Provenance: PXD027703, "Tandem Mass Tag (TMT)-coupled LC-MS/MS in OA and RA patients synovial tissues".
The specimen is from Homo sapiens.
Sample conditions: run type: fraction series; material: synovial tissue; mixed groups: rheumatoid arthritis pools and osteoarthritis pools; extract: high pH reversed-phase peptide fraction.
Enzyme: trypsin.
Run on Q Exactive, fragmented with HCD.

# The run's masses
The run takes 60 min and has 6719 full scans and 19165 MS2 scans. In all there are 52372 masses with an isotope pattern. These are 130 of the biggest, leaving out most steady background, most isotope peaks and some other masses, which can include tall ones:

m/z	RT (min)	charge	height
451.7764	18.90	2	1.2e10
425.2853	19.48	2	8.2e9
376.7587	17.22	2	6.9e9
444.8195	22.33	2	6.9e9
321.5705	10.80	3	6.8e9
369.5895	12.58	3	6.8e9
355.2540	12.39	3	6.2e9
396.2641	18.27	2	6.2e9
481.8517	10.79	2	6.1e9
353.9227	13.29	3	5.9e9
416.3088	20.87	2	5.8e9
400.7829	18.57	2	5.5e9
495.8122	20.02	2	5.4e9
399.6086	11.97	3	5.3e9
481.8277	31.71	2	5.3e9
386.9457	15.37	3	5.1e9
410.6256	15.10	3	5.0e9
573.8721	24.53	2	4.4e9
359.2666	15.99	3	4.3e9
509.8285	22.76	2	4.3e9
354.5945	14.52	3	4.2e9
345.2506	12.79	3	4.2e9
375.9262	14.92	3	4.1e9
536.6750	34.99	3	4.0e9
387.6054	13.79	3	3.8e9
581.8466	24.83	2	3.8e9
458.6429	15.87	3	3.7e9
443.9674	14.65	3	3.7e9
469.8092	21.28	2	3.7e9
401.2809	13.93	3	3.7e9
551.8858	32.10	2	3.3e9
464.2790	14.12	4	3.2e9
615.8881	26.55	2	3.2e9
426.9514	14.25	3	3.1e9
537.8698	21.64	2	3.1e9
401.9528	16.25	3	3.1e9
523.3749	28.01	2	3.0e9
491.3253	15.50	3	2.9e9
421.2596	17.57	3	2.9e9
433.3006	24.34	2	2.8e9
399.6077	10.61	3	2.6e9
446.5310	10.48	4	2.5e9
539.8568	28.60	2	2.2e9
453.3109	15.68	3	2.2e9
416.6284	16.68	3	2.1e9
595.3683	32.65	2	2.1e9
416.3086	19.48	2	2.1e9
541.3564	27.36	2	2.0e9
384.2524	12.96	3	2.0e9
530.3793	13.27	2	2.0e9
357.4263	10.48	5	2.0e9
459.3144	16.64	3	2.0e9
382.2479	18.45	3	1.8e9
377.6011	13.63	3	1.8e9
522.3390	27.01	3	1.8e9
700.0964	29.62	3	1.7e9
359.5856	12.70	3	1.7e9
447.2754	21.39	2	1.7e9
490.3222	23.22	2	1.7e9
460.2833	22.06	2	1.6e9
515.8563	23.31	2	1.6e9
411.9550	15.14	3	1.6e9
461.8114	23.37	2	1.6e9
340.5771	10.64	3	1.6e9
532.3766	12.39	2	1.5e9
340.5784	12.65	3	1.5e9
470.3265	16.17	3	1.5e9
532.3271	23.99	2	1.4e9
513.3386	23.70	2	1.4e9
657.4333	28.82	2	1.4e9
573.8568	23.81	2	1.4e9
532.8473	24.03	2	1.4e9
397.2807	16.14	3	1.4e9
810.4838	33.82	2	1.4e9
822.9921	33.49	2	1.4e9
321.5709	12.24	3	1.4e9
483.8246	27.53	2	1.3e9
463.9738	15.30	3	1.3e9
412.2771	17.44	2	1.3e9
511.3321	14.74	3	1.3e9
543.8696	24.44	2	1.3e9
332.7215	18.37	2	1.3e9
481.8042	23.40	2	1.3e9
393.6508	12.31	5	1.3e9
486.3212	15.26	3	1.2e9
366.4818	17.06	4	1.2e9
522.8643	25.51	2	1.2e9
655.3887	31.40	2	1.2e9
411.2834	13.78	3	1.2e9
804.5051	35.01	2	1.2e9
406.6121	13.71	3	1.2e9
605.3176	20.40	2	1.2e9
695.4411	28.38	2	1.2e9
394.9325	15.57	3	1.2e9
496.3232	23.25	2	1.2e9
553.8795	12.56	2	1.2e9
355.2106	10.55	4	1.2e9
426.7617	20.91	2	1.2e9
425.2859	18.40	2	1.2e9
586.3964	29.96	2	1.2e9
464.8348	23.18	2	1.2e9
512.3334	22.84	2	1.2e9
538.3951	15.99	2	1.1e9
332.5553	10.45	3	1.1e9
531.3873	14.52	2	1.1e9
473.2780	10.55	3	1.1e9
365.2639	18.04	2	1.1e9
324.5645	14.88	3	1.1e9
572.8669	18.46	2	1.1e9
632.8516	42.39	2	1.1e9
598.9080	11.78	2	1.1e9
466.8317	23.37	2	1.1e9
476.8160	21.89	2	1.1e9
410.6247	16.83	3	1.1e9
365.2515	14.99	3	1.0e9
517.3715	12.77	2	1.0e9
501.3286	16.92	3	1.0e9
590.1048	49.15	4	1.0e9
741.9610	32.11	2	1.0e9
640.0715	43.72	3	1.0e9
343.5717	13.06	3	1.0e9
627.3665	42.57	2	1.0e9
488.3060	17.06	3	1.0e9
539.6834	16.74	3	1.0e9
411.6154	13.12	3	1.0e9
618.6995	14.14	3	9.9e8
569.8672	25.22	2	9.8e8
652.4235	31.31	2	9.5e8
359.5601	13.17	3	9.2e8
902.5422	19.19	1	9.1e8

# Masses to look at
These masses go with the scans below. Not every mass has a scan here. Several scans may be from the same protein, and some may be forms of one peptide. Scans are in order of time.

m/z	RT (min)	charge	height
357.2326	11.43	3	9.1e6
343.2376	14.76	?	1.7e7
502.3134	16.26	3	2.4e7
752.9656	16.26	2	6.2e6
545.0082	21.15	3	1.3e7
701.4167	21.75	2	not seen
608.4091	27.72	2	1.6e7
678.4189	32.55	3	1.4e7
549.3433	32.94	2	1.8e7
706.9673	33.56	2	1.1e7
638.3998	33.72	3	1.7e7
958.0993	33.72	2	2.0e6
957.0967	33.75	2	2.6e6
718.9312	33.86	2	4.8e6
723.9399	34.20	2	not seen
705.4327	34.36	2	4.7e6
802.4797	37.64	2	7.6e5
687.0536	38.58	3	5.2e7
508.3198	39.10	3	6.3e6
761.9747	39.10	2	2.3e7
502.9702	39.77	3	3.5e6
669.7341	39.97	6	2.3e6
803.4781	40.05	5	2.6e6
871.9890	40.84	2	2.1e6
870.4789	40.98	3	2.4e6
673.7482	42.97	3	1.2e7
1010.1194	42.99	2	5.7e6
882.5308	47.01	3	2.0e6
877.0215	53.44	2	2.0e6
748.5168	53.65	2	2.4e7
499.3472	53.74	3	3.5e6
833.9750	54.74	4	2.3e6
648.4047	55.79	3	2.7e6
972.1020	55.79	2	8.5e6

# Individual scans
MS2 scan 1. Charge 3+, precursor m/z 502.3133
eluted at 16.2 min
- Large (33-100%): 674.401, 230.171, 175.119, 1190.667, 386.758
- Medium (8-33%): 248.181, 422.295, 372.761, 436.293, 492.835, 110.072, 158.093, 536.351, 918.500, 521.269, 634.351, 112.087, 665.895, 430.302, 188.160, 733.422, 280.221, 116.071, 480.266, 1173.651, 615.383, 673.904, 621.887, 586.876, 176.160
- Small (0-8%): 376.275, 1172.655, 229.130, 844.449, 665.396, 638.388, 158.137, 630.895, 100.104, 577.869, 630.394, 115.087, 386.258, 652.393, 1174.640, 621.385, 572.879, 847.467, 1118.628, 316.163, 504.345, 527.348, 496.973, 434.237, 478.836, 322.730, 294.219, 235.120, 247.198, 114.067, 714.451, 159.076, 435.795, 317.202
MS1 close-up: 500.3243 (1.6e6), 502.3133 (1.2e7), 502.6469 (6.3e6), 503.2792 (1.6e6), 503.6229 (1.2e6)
Proposed peptides: {"(+229.16)-K(+229.16)GQVLSTSAR": "99%"}
Peaks accounted for:
mz,ion
112.087,immonium R-NH3
158.093,y1-NH3
175.119,y1
229.130,y2-NH3
230.171,intact tag
294.219,b1^2+
316.163,y3-NH3
322.730,b2^2+
386.758,b3^2+
434.237,y4
436.293,b4^2+
492.835,b5^2+
521.269,y5
527.348,b6-H2O^2+
536.351,b6^2+
577.869,b7-H2O^2+
586.876,b7^2+
621.385,b8-H2O^2+
621.887,b8-H2O^2+ M+1
630.394,b8^2+
630.895,b8^2+ M+1
634.351,y6
733.422,y7
844.449,y8-NH3
918.500,y9

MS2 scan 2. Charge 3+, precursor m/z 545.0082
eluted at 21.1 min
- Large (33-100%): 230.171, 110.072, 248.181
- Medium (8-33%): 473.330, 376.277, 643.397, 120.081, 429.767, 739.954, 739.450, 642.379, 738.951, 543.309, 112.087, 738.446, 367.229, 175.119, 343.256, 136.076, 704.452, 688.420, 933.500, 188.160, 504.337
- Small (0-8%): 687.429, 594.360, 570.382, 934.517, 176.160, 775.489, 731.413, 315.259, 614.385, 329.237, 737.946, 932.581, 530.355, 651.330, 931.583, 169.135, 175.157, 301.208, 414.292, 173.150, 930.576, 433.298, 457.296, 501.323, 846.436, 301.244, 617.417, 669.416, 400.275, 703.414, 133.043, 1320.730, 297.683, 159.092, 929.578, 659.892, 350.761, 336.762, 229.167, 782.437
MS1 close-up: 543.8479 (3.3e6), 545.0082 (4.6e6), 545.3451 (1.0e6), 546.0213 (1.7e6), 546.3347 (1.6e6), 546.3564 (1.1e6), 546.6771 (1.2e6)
Proposed peptides: {"(+229.16)-VQHLPVSAPPK(+229.16) at M+2": "95%"}
Peaks accounted for:
mz,ion
110.072,immonium H
230.171,intact tag
297.683,b3^2+
301.244,a1
329.237,b1
376.277,y1
457.296,b2
473.330,y2
570.382,y3
594.360,b3

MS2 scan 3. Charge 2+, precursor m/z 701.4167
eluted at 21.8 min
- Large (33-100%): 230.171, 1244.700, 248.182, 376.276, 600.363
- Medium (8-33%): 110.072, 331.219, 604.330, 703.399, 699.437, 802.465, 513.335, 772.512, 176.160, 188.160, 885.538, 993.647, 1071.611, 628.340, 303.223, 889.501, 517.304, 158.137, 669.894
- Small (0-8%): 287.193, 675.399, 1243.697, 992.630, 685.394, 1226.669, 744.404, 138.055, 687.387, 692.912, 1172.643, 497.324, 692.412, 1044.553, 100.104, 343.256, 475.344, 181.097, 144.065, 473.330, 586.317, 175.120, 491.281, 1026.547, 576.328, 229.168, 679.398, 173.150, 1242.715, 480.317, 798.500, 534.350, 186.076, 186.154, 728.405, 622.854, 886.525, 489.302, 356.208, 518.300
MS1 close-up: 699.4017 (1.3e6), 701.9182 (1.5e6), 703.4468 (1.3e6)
Proposed peptides: {"(+229.16)-TWSVVSHK(+229.16)": "99%"}
Peaks accounted for:
mz,ion
110.072,immonium H
230.171,intact tag
303.223,a1
331.219,b1
376.276,y1
489.302,a2
513.335,y2
517.304,b2
576.328,a3
586.317,b3-H2O
600.363,y3
604.330,b3
685.394,b4-H2O
692.412,p-H2O^2+
692.912,p-NH3^2+
699.437,y4
703.399,b4
798.500,y5
802.465,b5
885.538,y6
889.501,b6
1026.547,b7
1071.611,y7

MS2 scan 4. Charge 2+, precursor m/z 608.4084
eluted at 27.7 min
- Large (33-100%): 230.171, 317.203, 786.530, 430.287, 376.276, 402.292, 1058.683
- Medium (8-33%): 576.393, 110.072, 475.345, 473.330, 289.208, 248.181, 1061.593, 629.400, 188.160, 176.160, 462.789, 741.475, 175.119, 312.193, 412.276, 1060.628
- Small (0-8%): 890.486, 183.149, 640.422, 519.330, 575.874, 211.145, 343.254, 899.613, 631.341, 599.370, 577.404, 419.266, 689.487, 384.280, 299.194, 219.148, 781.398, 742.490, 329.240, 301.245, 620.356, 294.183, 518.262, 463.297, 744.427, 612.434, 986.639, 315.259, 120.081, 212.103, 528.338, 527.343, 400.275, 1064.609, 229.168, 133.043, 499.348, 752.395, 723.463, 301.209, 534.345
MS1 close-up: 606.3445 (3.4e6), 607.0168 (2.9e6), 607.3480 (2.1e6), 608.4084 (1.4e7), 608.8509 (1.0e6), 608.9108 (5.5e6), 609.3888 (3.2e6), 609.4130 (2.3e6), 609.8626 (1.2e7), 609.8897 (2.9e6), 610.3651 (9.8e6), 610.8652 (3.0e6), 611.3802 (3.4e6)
Proposed peptides: {"(+229.16)-SIPITVK(+229.16)": "95%"}
Peaks accounted for:
mz,ion
183.149,int. IP-CO
211.145,int. IP
230.171,intact tag
289.208,a1
294.183,int. PIT-H2O
312.193,int. PIT
317.203,b1
376.276,y1
402.292,a2
412.276,b2-H2O
430.287,b2
475.345,y2
499.348,a3
527.343,b3
576.393,y3
612.434,a4
640.422,b4
723.463,b5-H2O
741.475,b5
786.530,y5
899.613,y6

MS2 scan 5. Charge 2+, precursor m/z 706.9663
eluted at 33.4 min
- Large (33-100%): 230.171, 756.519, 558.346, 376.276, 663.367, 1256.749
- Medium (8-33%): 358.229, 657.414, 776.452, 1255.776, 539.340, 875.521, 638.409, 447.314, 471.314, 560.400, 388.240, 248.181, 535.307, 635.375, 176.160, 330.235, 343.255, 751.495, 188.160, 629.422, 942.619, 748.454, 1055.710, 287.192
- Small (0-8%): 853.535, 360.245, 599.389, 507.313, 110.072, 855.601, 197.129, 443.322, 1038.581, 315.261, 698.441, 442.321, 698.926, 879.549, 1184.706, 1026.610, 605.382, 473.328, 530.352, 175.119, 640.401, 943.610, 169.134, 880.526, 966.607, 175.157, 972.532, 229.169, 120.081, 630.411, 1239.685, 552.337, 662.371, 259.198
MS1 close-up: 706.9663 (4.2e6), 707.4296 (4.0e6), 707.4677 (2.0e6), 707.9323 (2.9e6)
Proposed peptides: {"(+229.16)-QLSVPVIAK(+229.16)": "99%"}
Peaks accounted for:
mz,ion
230.171,intact tag
330.235,y4^2+
358.229,b1
376.276,y1
443.322,a2
447.314,y2
471.314,b2
530.352,a3
558.346,b3
560.400,y3
629.422,a4
657.414,b4
756.519,y5
853.535,b6
942.619,y7
1055.710,y8

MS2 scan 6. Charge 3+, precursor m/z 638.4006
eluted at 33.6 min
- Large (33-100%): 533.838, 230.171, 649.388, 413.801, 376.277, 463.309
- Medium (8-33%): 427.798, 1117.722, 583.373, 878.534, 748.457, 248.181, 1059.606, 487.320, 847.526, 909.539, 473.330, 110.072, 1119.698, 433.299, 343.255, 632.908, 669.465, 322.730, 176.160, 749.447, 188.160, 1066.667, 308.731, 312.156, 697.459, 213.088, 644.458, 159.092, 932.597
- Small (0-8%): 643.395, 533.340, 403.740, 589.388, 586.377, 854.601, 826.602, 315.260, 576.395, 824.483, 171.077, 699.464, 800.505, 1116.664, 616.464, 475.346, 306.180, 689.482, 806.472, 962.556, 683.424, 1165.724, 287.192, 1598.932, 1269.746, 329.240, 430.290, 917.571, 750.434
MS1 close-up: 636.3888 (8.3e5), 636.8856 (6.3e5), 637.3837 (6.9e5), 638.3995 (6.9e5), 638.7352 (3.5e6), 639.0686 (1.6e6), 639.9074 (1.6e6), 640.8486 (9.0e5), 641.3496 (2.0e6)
Proposed peptides: {"(+229.16)-GK(+229.16)PIPDVVWSK(+229.16)": "99%"}
Peaks accounted for:
mz,ion
159.092,immonium W
213.088,int. PD
230.171,intact tag
287.192,b1
312.156,int. PDV
322.730,b2^2+
376.277,y1
427.798,b4^2+
463.309,y2
533.838,b6^2+
583.373,b7^2+
632.908,b8^2+
644.458,b2
649.388,y3
748.457,y4
847.526,y5
962.556,y6
1059.606,y7
1066.667,b6
1269.746,y9
Another precursor seems to contribute: (+229.16)-LSGVLTVK(+229.16) [z=2] - b2 430.290, y2 475.346, y3 576.395, b4 586.377, y4 689.482, b5 699.464, b6 800.505, y7 932.597

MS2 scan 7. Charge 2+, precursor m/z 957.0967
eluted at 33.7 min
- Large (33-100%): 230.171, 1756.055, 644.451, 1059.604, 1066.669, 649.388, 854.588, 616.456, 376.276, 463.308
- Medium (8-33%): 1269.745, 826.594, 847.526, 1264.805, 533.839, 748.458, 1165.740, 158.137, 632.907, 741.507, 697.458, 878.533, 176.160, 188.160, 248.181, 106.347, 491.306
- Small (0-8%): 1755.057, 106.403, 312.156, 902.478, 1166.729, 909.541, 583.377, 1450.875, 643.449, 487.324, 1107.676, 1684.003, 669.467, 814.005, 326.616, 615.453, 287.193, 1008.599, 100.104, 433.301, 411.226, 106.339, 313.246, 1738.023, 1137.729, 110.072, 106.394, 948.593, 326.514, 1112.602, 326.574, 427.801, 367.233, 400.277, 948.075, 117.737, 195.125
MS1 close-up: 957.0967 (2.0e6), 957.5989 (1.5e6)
The same neutral mass as scan 6, at another charge and at about the same time. Recurring here: that scan's b8^2+, y1, y2, y3, y4, y5, y7 and y9.
Proposed peptides: {"(+229.16)-GK(+229.16)PIPDVVWSK(+229.16)": "99%"}
Peaks accounted for:
mz,ion
230.171,intact tag
287.193,b1
312.156,int. PDV
376.276,y1
411.226,int. PDVV
463.308,y2
533.839,b6^2+
583.377,b7^2+
616.456,a2
632.907,b8^2+
644.451,b2
649.388,y3
741.507,b3
748.458,y4
814.005,y10^2+
826.594,a4
847.526,y5
854.588,b4
948.593,p-NH3^2+
1059.604,y7
1066.669,b6
1165.740,b7
1264.805,b8
1269.745,y9
1450.875,b9

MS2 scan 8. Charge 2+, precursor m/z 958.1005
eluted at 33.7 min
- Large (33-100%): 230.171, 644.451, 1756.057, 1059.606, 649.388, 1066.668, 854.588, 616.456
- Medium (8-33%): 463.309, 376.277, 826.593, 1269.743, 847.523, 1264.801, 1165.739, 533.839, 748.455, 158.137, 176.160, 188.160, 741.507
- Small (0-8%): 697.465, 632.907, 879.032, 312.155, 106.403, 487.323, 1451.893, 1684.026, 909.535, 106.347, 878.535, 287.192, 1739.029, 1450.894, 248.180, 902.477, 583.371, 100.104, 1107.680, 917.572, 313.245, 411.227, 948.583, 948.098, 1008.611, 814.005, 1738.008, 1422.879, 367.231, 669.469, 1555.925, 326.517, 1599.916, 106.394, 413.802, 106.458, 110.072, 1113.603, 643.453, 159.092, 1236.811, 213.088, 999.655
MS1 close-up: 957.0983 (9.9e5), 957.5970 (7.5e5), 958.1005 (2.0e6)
Proposed peptides: {"(+229.16)-GK(+229.16)PIPDVVWSK(+229.16) at M+2": "99%"}
Peaks accounted for:
mz,ion
159.092,immonium W
213.088,int. PD
230.171,intact tag
287.192,b1
312.155,int. PDV
376.277,y1
411.227,int. PDVV
463.309,y2
533.839,b6^2+
583.371,b7^2+
616.456,a2
632.907,b8^2+
644.451,b2
649.388,y3
741.507,b3
748.455,y4
814.005,y10^2+
826.593,a4
847.523,y5
854.588,b4
948.098,p-H2O^2+
948.583,p-NH3^2+
1059.606,y7
1066.668,b6
1165.739,b7
1236.811,a8
1264.801,b8
1269.743,y9
1450.894,b9
1451.893,b9 M+1

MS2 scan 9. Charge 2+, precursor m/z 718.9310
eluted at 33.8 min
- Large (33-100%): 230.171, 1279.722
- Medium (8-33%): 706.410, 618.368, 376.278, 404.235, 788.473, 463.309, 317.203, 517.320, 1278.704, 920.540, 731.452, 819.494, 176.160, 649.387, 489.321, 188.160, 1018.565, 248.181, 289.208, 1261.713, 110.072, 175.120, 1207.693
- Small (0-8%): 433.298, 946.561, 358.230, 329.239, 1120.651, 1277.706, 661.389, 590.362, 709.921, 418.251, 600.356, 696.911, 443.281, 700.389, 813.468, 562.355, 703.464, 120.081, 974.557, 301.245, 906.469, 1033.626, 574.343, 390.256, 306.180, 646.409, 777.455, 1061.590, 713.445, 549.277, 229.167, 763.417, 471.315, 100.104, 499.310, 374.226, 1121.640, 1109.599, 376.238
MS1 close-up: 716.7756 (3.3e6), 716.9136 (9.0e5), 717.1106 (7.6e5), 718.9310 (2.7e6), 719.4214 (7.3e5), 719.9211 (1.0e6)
Proposed peptides: {"(+229.16)-SSITLGWSK(+229.16)": "99%"}
Peaks accounted for:
mz,ion
230.171,intact tag
289.208,a1
317.203,b1
376.238,a2
376.278,y1
404.235,b2
463.309,y2
489.321,a3
499.310,b3-H2O
517.320,b3
600.356,b4-H2O
618.368,b4
649.387,y3
706.410,y4
709.921,p-H2O^2+
713.445,b5-H2O
731.452,b5
788.473,b6
819.494,y5
920.540,y6
946.561,a7
974.557,b7
1033.626,y7
1061.590,b8
1120.651,y8

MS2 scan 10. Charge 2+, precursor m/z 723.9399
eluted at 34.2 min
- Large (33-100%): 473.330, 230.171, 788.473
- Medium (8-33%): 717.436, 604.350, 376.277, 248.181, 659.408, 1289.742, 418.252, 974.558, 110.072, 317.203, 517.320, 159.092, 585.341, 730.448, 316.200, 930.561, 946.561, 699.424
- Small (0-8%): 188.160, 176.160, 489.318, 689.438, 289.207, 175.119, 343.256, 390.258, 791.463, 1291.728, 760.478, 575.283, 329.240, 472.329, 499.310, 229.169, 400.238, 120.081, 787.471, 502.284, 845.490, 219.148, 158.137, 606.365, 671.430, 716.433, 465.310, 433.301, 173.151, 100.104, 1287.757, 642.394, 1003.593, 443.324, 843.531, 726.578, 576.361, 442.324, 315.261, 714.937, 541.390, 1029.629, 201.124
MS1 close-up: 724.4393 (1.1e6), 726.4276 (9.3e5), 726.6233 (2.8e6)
Proposed peptides: {"(+229.16)-STVSLAWPK(+229.16)": "99%"}
Peaks accounted for:
mz,ion
159.092,immonium W
201.124,int. TV
230.171,intact tag
289.207,a1
317.203,b1
376.277,y1
390.258,a2
400.238,b2-H2O
418.252,b2
473.330,y2
499.310,b3-H2O
517.320,b3
576.361,a4
604.350,b4
659.408,y3
689.438,a5
699.424,b5-H2O
714.937,p-H2O^2+
717.436,b5
730.448,y4
760.478,a6
788.473,b6
843.531,y5
930.561,y6
946.561,a7
974.558,b7
1029.629,y7

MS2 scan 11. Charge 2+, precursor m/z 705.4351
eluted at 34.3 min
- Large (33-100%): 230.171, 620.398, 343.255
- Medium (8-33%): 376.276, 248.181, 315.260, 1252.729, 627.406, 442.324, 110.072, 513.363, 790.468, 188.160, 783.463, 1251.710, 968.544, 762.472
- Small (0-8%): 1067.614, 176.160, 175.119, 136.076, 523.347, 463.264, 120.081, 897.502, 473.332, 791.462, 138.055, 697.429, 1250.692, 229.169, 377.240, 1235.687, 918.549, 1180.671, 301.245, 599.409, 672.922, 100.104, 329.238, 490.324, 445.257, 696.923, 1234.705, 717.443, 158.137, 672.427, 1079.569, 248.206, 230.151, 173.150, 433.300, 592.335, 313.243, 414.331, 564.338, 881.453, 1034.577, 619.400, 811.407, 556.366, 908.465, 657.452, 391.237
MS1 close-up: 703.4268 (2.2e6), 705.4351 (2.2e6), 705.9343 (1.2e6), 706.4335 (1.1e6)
Proposed peptides: {"(+229.16)-IVANYPFK(+229.16)": "99%"}
Peaks accounted for:
mz,ion
120.081,immonium F
136.076,immonium Y
230.171,intact tag
315.260,a1
343.255,b1
376.276,y1
414.331,a2
442.324,b2
513.363,b3
523.347,y2
599.409,a4
620.398,y3
627.406,b4
696.923,p-NH3^2+
762.472,a5
783.463,y4
790.468,b5
897.502,y5
968.544,y6
1067.614,y7

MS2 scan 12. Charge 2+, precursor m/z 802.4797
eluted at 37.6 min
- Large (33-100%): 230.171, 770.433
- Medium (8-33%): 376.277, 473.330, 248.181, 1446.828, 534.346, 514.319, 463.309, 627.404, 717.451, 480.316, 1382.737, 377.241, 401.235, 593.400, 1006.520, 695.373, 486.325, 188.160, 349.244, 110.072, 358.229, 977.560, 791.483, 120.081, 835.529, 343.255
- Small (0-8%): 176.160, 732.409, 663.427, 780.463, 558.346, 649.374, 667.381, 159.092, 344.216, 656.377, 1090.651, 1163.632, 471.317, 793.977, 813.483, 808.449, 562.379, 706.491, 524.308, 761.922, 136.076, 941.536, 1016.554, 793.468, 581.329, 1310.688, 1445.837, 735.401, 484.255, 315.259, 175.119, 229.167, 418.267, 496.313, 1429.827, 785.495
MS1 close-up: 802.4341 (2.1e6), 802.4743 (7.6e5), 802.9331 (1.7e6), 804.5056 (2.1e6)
Proposed peptides: {"(+229.16)-NGILWQTVSK(+229.16)": "90%"}
Peaks accounted for:
mz,ion
159.092,immonium W
230.171,intact tag
344.216,b1
376.277,y1
401.235,b2
463.309,y2
486.325,a3
496.313,b3-H2O
514.319,b3
562.379,y3
627.404,b4
663.427,y4
791.483,y5
793.977,p-NH3^2+
813.483,b5
941.536,b6
977.560,y6
1090.651,y7

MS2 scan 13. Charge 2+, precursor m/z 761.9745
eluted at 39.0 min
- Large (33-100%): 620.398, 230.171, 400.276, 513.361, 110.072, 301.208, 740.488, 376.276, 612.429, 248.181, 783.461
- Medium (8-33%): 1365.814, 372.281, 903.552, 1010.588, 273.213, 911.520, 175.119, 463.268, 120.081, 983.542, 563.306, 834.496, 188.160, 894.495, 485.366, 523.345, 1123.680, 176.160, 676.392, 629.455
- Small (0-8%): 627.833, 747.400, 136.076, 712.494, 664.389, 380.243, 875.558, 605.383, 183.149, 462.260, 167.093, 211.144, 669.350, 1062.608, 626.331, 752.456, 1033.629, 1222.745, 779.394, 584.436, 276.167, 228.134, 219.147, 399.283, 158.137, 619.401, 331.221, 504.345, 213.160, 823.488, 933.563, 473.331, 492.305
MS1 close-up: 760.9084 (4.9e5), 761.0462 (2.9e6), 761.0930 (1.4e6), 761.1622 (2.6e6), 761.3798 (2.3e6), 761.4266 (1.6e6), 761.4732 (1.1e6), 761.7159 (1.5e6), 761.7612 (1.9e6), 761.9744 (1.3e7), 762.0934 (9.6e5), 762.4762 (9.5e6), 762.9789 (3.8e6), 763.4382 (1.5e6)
Proposed peptides: {"(+229.16)-AVIVQYPFK(+229.16)": "99%"}
Peaks accounted for:
mz,ion
120.081,immonium F
136.076,immonium Y
213.160,int. VI
228.134,int. VQ
230.171,intact tag
273.213,a1
301.208,b1
372.281,a2
376.276,y1
400.276,b2
485.366,a3
513.361,b3
523.345,y2
584.436,a4
612.429,b4
620.398,y3
712.494,a5
740.488,b5
783.461,y4
875.558,a6
894.495,y5-NH3
903.552,b6
911.520,y5
1010.588,y6
1123.680,y7
1222.745,y8

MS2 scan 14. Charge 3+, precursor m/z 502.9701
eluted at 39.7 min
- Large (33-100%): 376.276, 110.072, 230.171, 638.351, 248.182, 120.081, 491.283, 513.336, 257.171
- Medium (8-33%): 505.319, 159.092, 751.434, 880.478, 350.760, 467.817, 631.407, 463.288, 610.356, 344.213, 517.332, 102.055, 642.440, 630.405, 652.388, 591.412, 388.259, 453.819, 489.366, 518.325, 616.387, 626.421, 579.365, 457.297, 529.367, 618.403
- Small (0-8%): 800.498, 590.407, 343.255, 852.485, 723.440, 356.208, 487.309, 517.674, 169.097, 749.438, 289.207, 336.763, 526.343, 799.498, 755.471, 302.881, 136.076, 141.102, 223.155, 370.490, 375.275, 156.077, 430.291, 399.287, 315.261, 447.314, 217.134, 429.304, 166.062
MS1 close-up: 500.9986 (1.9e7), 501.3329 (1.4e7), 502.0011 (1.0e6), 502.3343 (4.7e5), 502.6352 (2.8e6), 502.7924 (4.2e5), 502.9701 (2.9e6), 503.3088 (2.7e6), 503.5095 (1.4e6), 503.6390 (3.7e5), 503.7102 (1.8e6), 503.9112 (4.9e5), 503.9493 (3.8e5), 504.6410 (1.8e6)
Proposed peptides: {"(+229.16)-GGFFLEIHK(+229.16) at M+1": "99%"}
Peaks accounted for:
mz,ion
102.055,immonium E
110.072,immonium H
120.081,immonium F
230.171,intact tag
257.171,y2^2+
344.213,b2
376.276,y1
463.288,a3
491.283,b3
513.336,y2
610.356,y8^2+
626.421,y3
638.351,b4
723.440,a5
751.434,b5
852.485,a6
880.478,b6

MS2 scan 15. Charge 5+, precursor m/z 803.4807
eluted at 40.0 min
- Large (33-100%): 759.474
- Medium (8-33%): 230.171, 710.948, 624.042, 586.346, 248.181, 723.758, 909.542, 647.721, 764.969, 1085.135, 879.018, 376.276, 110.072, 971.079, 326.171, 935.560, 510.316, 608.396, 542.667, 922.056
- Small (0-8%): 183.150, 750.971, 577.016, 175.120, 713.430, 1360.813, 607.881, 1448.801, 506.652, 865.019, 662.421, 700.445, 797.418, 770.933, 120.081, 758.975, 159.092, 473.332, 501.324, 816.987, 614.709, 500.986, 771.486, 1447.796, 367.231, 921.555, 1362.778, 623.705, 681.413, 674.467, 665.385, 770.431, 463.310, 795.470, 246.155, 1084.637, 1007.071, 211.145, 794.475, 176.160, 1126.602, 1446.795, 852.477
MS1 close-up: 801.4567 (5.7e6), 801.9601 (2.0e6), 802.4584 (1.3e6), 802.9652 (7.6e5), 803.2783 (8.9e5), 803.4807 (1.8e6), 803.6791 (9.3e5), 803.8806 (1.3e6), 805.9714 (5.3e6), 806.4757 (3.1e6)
Proposed peptides: {"(+229.16)-SK(+229.16)PSK(+229.16)PSEPMLALDPIDPPGK(+229.16)PVPLNITR at M+2": "99%"}
Peaks accounted for:
mz,ion
175.120,y1
183.150,int. PI-CO
211.145,int. PI
230.171,intact tag
326.171,int. LDP
506.652,y12^3+
510.316,b8^3+
542.667,b9^3+
586.346,b10^3+
624.042,b11^3+
647.721,b12^3+
662.421,y10^2+
674.467,b2
700.445,b7^2+
710.948,y11^2+
713.430,y6
723.758,b14^3+
759.474,y12^2+
764.969,b8^2+
795.470,y7-NH3
816.987,y13^2+
865.019,y14-NH3^2+
879.018,b10^2+
922.056,y15^2+
935.560,b11^2+
971.079,b12^2+
1085.135,b14^2+

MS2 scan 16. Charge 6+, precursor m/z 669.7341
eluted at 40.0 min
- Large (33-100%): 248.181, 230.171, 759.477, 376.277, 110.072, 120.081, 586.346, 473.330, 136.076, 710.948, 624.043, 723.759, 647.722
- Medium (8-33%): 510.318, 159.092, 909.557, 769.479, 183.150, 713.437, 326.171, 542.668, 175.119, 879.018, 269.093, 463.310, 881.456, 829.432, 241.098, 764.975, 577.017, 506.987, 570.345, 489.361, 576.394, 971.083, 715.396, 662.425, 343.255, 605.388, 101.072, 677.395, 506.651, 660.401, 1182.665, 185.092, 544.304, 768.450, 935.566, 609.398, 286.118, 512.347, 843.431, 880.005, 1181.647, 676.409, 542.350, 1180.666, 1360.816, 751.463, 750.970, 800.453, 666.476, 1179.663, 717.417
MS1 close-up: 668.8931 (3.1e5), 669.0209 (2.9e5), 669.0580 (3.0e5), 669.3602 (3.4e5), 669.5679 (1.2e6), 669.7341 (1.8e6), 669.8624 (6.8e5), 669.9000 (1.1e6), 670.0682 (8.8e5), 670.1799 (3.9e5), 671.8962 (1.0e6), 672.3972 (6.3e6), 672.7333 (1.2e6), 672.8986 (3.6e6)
Proposed peptides: {"(+229.16)-SK(+229.16)PSK(+229.16)PSEPMLALDPIDPPGK(+229.16)PVPLNITR at M+2": "90%"}
Peaks accounted for:
mz,ion
175.119,y1
230.171,intact tag
326.171,int. LDP
506.651,y12^3+
506.987,y12^3+ M+1
510.318,b8^3+
542.350,int. K(+229.16)PS
542.668,b9^3+
586.346,b10^3+
609.398,int. PPGK(+229.16)
624.043,b11^3+
647.722,b12^3+
662.425,y10^2+
710.948,y11^2+
713.437,y6
723.759,b14^3+
750.970,y12-NH3^2+
759.477,y12^2+
764.975,b8^2+
879.018,b10^2+
909.557,y8
935.566,b11^2+
971.083,b12^2+

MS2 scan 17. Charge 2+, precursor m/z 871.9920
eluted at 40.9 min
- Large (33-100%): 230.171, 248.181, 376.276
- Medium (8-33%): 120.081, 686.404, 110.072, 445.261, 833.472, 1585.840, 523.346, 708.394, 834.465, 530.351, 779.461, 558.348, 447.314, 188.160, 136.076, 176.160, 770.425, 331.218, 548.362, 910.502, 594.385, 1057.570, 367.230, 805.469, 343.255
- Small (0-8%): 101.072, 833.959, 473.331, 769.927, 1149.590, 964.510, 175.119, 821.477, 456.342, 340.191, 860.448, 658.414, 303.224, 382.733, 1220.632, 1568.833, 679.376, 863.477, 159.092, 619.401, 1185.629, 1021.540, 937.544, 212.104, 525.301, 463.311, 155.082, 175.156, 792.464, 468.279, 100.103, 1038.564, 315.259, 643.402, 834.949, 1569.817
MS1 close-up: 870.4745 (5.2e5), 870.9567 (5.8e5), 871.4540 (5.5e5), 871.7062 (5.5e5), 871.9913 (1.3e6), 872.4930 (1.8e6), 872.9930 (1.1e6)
Proposed peptides: {"(+229.16)-TNLQFMGQAFK(+229.16)": "99%"}
Peaks accounted for:
mz,ion
101.072,immonium Q
120.081,immonium F
230.171,intact tag
303.224,a1
331.218,b1
376.276,y1
445.261,b2
523.346,y2
530.351,a3
558.348,b3
594.385,y3
658.414,a4
686.404,b4
779.461,y5
833.472,b5
863.477,p-NH3^2+
910.502,y6
964.510,b6
1021.540,b7
1057.570,y7
1149.590,b8
1185.629,y8
1220.632,b9

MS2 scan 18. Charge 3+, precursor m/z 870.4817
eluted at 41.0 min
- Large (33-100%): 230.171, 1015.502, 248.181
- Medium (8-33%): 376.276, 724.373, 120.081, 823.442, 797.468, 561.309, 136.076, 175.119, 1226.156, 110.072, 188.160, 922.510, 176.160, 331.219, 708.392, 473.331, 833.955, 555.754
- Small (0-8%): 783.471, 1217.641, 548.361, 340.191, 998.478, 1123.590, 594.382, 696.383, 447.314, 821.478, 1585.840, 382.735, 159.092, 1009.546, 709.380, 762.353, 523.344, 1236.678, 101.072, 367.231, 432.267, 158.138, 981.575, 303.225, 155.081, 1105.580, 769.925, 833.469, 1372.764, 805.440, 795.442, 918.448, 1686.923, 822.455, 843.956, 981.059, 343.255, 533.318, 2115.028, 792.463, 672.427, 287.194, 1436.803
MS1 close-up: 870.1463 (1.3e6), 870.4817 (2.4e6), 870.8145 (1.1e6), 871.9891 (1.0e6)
Proposed peptides: {"(+229.16)-TTEYVVSNLK(+229.16)PGVNYYFR at M+1": "99%"}
Peaks accounted for:
mz,ion
120.081,immonium F
136.076,immonium Y
155.081,int. PG
175.119,y1
230.171,intact tag
303.225,a1
331.219,b1
432.267,b2
533.318,a3
561.309,b3
672.427,int. SNLK(+229.16)
696.383,a4
724.373,b4
762.353,y5
795.442,a5
797.468,b10^2+
823.442,b5
843.956,y12^2+
918.448,y7
922.510,b6
981.059,b14^2+
998.478,y8-NH3
1009.546,b7
1015.502,y8
1105.580,b8-H2O
1123.590,b8
1236.678,b9
1372.764,y9
1686.923,y12

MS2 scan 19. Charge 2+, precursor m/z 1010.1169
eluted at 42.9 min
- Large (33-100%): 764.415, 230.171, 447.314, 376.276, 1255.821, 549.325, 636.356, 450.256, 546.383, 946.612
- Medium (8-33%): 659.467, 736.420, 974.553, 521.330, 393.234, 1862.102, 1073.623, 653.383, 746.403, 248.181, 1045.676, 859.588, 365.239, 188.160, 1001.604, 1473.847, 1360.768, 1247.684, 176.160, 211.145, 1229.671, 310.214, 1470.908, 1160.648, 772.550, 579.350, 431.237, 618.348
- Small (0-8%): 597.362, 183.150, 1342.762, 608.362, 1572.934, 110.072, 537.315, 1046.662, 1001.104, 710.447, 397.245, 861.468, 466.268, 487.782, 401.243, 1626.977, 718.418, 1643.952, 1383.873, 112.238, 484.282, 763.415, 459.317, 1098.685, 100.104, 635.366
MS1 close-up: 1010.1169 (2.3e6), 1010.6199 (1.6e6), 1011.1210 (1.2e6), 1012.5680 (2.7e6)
Proposed peptides: {"(+229.16)-YGVSQPLVSSIIVAK(+229.16)": "99%"}
Peaks accounted for:
mz,ion
183.150,int. PL-CO
211.145,int. PL
230.171,intact tag
310.214,int. PLV
365.239,a1
376.276,y1
393.234,b1
397.245,int. PLVS
401.243,int. SSII
447.314,y2
450.256,b2
521.330,a3
546.383,y3
549.325,b3
597.362,int. PLVSSI
608.362,a4
618.348,b4-H2O
636.356,b4
659.467,y4
736.420,a5
746.403,b5-H2O
764.415,b5
772.550,y5
859.588,y6
861.468,b6
946.612,y7
974.553,b7
1001.104,p-H2O^2+
1001.604,p-NH3^2+
1045.676,y8
1073.623,b8
1160.648,b9
1229.671,b10-H2O
1247.684,b10
1255.821,y10
1342.762,b11-H2O
1360.768,b11
1383.873,y11
1470.908,y12
1473.847,b12
1572.934,b13
1643.952,b14

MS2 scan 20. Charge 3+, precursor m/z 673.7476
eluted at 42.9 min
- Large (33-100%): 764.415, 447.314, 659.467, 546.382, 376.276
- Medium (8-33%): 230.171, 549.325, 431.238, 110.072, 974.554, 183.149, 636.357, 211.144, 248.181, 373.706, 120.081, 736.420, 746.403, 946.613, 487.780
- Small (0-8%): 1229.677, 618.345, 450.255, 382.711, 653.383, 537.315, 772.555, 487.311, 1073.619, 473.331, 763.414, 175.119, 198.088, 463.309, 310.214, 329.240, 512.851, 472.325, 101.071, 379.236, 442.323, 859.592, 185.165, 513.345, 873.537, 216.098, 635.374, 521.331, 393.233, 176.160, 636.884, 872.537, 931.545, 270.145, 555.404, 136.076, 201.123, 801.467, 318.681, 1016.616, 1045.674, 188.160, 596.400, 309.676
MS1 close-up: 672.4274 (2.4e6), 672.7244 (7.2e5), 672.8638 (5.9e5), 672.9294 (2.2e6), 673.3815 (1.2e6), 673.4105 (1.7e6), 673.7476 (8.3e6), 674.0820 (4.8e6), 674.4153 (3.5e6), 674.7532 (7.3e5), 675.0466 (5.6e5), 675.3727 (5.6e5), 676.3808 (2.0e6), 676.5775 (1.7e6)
Same neutral mass as scan 19, in a different charge state and at about the same time. The peaks in common include that scan's b8, y1, y2, y3, y4, y5, y7 and y8.
Proposed peptides: {"(+229.16)-YGVSQPLVSSIIVAK(+229.16)": "99%"}
Peaks accounted for:
mz,ion
101.071,immonium Q
136.076,immonium Y
183.149,int. PL-CO
198.088,int. SQ-H2O
201.123,int. SI
211.144,int. PL
216.098,int. SQ
230.171,intact tag
310.214,int. PLV
376.276,y1
393.233,b1
447.314,y2
450.255,b2
521.331,a3
546.382,y3
549.325,b3
618.345,b4-H2O
636.357,b4
659.467,y4
736.420,a5
746.403,b5-H2O
764.415,b5
772.555,y5
946.613,y7
974.554,b7
1045.674,y8
1073.619,b8
1229.677,b10-H2O

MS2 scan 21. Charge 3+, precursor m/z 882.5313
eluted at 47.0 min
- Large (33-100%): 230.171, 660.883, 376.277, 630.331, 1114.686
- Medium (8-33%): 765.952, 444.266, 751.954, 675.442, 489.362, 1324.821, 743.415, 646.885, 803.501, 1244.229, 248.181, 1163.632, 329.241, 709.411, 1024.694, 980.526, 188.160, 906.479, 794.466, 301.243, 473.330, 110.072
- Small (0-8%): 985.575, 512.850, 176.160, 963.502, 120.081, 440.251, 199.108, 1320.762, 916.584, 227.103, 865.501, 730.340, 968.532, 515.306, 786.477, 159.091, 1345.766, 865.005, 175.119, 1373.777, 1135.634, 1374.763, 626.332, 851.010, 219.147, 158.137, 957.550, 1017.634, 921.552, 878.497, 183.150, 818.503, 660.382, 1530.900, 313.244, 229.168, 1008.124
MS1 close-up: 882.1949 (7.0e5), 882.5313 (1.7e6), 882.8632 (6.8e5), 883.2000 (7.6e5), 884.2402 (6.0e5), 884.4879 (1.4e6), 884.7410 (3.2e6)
Proposed peptides: {"(+229.16)-VDADIYGK(+229.16)PIPTIQWIK(+229.16) at M+1": "99%"}
Peaks accounted for:
mz,ion
159.091,immonium W
199.108,int. PT
230.171,intact tag
301.243,a1
329.241,b1
376.277,y1
440.251,int. PTIQ
444.266,b2
489.362,y2
515.306,b3
626.332,int. PTIQW
630.331,b4
660.883,b8^2+
675.442,y3
709.411,b9^2+
743.415,b5
765.952,b10^2+
786.477,y4-NH3
803.501,y4
865.005,b12^2+
865.501,b12^2+ M+1
906.479,b6
916.584,y5
921.552,b13^2+
963.502,b7
985.575,b14^2+
1008.124,y13^2+
1017.634,y6
1114.686,y7
1320.762,b8
1324.821,y9
1530.900,b10

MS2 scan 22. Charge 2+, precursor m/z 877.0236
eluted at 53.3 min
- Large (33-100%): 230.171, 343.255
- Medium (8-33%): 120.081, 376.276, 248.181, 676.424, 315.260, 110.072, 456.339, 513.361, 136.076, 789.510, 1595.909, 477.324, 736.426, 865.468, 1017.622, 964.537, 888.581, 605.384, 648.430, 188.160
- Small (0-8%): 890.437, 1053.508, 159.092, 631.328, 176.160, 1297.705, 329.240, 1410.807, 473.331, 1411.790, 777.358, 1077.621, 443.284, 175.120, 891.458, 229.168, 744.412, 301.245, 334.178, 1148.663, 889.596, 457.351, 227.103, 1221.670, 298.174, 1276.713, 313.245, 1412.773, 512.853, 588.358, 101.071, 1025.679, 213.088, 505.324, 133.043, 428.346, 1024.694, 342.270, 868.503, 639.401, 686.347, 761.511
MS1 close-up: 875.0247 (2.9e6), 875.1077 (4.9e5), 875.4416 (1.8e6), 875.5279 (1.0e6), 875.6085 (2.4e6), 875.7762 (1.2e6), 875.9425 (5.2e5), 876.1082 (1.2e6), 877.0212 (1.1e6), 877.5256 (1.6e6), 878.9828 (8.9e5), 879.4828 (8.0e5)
Proposed peptides: {"(+229.16)-ILGYIVEMQTK(+229.16)": "99%"}
Peaks accounted for:
mz,ion
101.071,immonium Q
136.076,immonium Y
230.171,intact tag
315.260,a1
334.178,int. LGY
343.255,b1
376.276,y1
428.346,a2
456.339,b2
477.324,y2
513.361,b3
588.358,y3-NH3
605.384,y3
648.430,a4
676.424,b4
736.426,y4
761.511,a5
789.510,b5
865.468,y5
868.503,p-NH3^2+
888.581,b6
964.537,y6
1017.622,b7
1077.621,y7
1148.663,b8
1276.713,b9
1297.705,y9

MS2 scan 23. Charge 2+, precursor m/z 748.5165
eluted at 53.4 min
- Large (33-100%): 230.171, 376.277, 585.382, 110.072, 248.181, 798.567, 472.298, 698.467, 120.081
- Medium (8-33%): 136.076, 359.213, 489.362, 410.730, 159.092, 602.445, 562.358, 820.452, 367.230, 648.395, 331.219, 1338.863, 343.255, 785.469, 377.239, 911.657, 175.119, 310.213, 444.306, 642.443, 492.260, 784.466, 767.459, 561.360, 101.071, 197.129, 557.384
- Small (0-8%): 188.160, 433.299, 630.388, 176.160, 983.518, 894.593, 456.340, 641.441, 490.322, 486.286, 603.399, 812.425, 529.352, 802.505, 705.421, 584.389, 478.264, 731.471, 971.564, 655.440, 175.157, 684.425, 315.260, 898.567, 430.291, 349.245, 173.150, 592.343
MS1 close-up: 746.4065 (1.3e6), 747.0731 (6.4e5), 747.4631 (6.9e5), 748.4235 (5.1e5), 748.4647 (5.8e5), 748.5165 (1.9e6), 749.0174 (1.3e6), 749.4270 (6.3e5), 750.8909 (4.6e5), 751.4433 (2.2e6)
Proposed peptides: {"(+229.16)-ELLLPVLIK(+229.16)": "99%"}
Peaks accounted for:
mz,ion
230.171,intact tag
310.213,int. LPV
331.219,a1
359.213,b1
376.277,y1
444.306,a2
472.298,b2
489.362,y2
557.384,a3
585.382,b3
602.445,y3
698.467,b4
798.567,y5
894.593,b6
911.657,y6

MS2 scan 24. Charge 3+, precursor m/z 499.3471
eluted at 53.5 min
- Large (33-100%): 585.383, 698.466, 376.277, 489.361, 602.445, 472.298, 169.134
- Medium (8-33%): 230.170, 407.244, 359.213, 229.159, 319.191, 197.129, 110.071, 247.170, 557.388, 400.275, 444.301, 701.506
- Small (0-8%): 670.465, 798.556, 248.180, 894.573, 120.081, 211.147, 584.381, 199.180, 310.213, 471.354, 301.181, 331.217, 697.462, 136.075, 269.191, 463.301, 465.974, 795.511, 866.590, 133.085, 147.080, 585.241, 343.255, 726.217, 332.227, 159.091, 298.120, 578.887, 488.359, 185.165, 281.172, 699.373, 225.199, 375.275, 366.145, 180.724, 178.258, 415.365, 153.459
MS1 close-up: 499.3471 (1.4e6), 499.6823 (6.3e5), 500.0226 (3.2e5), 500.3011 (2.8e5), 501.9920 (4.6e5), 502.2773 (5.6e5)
The same neutral mass as scan 23, in a different charge state and at about the same time. Shared peaks include that scan's b1, b2, b3, b4, y1, y2 and y3.
Proposed peptides: {"(+229.16)-ELLLPVLIK(+229.16)": "99%"}
Peaks accounted for:
mz,ion
169.134,int. PV-CO
197.129,int. PV
230.170,intact tag
310.213,int. LPV
331.217,a1
359.213,b1
376.277,y1
444.301,a2
471.354,y2-H2O
472.298,b2
489.361,y2
557.388,a3
585.383,b3
602.445,y3
698.466,b4

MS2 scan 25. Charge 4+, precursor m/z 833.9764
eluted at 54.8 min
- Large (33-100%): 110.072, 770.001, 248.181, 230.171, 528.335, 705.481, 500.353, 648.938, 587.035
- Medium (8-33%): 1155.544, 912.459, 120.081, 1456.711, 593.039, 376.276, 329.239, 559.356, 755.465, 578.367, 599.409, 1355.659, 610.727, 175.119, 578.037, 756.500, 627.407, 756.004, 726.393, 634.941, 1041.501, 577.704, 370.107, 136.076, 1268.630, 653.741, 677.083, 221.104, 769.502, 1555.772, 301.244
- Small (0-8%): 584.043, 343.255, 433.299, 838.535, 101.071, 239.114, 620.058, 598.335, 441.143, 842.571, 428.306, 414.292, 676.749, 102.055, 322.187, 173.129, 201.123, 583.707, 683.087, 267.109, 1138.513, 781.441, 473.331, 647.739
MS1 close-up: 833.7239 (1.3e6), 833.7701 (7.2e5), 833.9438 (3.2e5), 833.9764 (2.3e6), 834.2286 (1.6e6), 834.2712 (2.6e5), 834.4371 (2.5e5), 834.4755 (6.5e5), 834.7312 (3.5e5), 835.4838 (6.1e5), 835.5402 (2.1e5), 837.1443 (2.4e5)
Proposed peptides: {"(+229.16)-VVTLK(+229.16)PTVLEHTVTSLNEGEQYLFR at M+1": "99%"}
Peaks accounted for:
mz,ion
101.071,immonium Q
102.055,immonium E
110.072,immonium H
120.081,immonium F
136.076,immonium Y
173.129,int. VT-CO
175.119,y1
201.123,int. VT
221.104,int. HT-H2O
230.171,intact tag
239.114,int. HT
267.109,int. EH
301.244,a1
322.187,y2
329.239,b1
428.306,b2
500.353,b5^2+
559.356,b11^3+
593.039,b12^3+
598.335,y4
599.409,b7^2+
648.938,b8^2+
705.481,b9^2+
726.393,y5
770.001,b10^2+
838.535,b11^2+
912.459,y7
1041.501,y8
1138.513,y9-NH3
1155.544,y9
1268.630,y10
1355.659,y11
1456.711,y12
1555.772,y13

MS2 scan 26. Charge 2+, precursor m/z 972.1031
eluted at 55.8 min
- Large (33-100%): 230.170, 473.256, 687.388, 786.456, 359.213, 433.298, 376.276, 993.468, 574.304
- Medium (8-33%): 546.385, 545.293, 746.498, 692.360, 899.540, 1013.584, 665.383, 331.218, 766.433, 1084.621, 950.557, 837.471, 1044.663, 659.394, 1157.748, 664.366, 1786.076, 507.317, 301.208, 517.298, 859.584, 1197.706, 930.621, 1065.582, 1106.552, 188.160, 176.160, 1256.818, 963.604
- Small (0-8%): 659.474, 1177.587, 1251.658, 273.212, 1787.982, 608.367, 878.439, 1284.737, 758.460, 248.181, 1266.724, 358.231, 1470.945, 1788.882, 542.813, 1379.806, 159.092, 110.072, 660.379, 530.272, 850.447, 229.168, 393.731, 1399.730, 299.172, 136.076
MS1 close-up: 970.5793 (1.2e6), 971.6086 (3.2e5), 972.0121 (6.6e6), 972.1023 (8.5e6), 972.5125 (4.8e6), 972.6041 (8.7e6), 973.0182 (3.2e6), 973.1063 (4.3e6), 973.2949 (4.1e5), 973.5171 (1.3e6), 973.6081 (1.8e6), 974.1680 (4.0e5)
Proposed peptides: {"(+229.16)-AGDTIVLNAISILGK(+229.16)": "99%"}
Peaks accounted for:
mz,ion
230.170,intact tag
273.212,a1
299.172,int. LNA
301.208,b1
358.231,b2
376.276,y1
433.298,y2
473.256,b3
546.385,y3
574.304,b4
659.394,a5
687.388,b5
746.498,y5
758.460,a6
786.456,b6
859.584,y6
899.540,b7
930.621,y7
1013.584,b8
1044.663,y8
1084.621,b9
1157.748,y9
1197.706,b10
1256.818,y10
1266.724,b11-H2O
1284.737,b11
1379.806,b12-H2O
1470.945,y12

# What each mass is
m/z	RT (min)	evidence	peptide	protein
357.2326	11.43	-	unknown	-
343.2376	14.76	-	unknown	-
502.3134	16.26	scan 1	(+229.16)-K(+229.16)GQVLSTSAR	TTN
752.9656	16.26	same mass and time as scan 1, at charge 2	(+229.16)-K(+229.16)GQVLSTSAR	TTN
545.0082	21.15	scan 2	(+229.16)-VQHLPVSAPPK(+229.16) at M+2	TTN
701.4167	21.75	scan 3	(+229.16)-TWSVVSHK(+229.16)	TTN
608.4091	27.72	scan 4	(+229.16)-SIPITVK(+229.16)	TTN (or a close relative)
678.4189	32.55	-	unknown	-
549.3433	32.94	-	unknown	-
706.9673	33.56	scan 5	(+229.16)-QLSVPVIAK(+229.16)	TTN
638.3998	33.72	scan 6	(+229.16)-GK(+229.16)PIPDVVWSK(+229.16)	TTN
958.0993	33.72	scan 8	(+229.16)-GK(+229.16)PIPDVVWSK(+229.16) at M+2	TTN
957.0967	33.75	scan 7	(+229.16)-GK(+229.16)PIPDVVWSK(+229.16)	TTN
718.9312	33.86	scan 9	(+229.16)-SSITLGWSK(+229.16)	TTN
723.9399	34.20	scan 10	(+229.16)-STVSLAWPK(+229.16)	TTN
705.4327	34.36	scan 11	(+229.16)-IVANYPFK(+229.16)	TTN
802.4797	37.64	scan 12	(+229.16)-NGILWQTVSK(+229.16)	TTN
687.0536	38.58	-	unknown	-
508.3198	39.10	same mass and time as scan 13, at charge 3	(+229.16)-AVIVQYPFK(+229.16)	TTN
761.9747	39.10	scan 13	(+229.16)-AVIVQYPFK(+229.16)	TTN
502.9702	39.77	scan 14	(+229.16)-GGFFLEIHK(+229.16) at M+1	TTN
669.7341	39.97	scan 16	(+229.16)-SK(+229.16)PSK(+229.16)PSEPMLALDPIDPPGK(+229.16)PVPLNITR at M+2	TTN
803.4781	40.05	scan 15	(+229.16)-SK(+229.16)PSK(+229.16)PSEPMLALDPIDPPGK(+229.16)PVPLNITR at M+2	TTN
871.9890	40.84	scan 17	(+229.16)-TNLQFMGQAFK(+229.16)	TTN
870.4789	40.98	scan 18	(+229.16)-TTEYVVSNLK(+229.16)PGVNYYFR at M+1	TTN
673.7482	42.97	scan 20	(+229.16)-YGVSQPLVSSIIVAK(+229.16)	TTN
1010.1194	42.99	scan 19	(+229.16)-YGVSQPLVSSIIVAK(+229.16)	TTN
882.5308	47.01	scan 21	(+229.16)-VDADIYGK(+229.16)PIPTIQWIK(+229.16) at M+1	TTN
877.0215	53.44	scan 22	(+229.16)-ILGYIVEMQTK(+229.16)	TTN
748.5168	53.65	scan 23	(+229.16)-ELLLPVLIK(+229.16)	TTN
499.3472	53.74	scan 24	(+229.16)-ELLLPVLIK(+229.16)	TTN
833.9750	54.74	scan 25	(+229.16)-VVTLK(+229.16)PTVLEHTVTSLNEGEQYLFR at M+1	TTN
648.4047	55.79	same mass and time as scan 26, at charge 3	(+229.16)-AGDTIVLNAISILGK(+229.16)	TTN
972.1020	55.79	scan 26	(+229.16)-AGDTIVLNAISILGK(+229.16)	TTN

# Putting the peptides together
- Scans 1, 2, 3, 4, 5, 6, 7, 8, 9, 10, 11, 12, 13, 14, 15, 16, 17, 18, 19, 20, 21, 22, 23, 24, 25 and 26: 21 peptides of Titin (TTN, Q8WZ42). These scans cover residues 21319-21333, 21906-21914, 22177-22184, 22228-22237, 22269-22297, 23007-23017, 23061-23069, 23490-23506, 25422-25430, 25660-25670, 25718-25724, 27387-27395, 28108-28116, 28151-28168, 28338-28345, 28664-28678, 30611-30635, 33524-33533, 33636-33646, 33729-33739 and 33832-33840 of its 34350 residues. 1 of the peptides could also come from a close relative.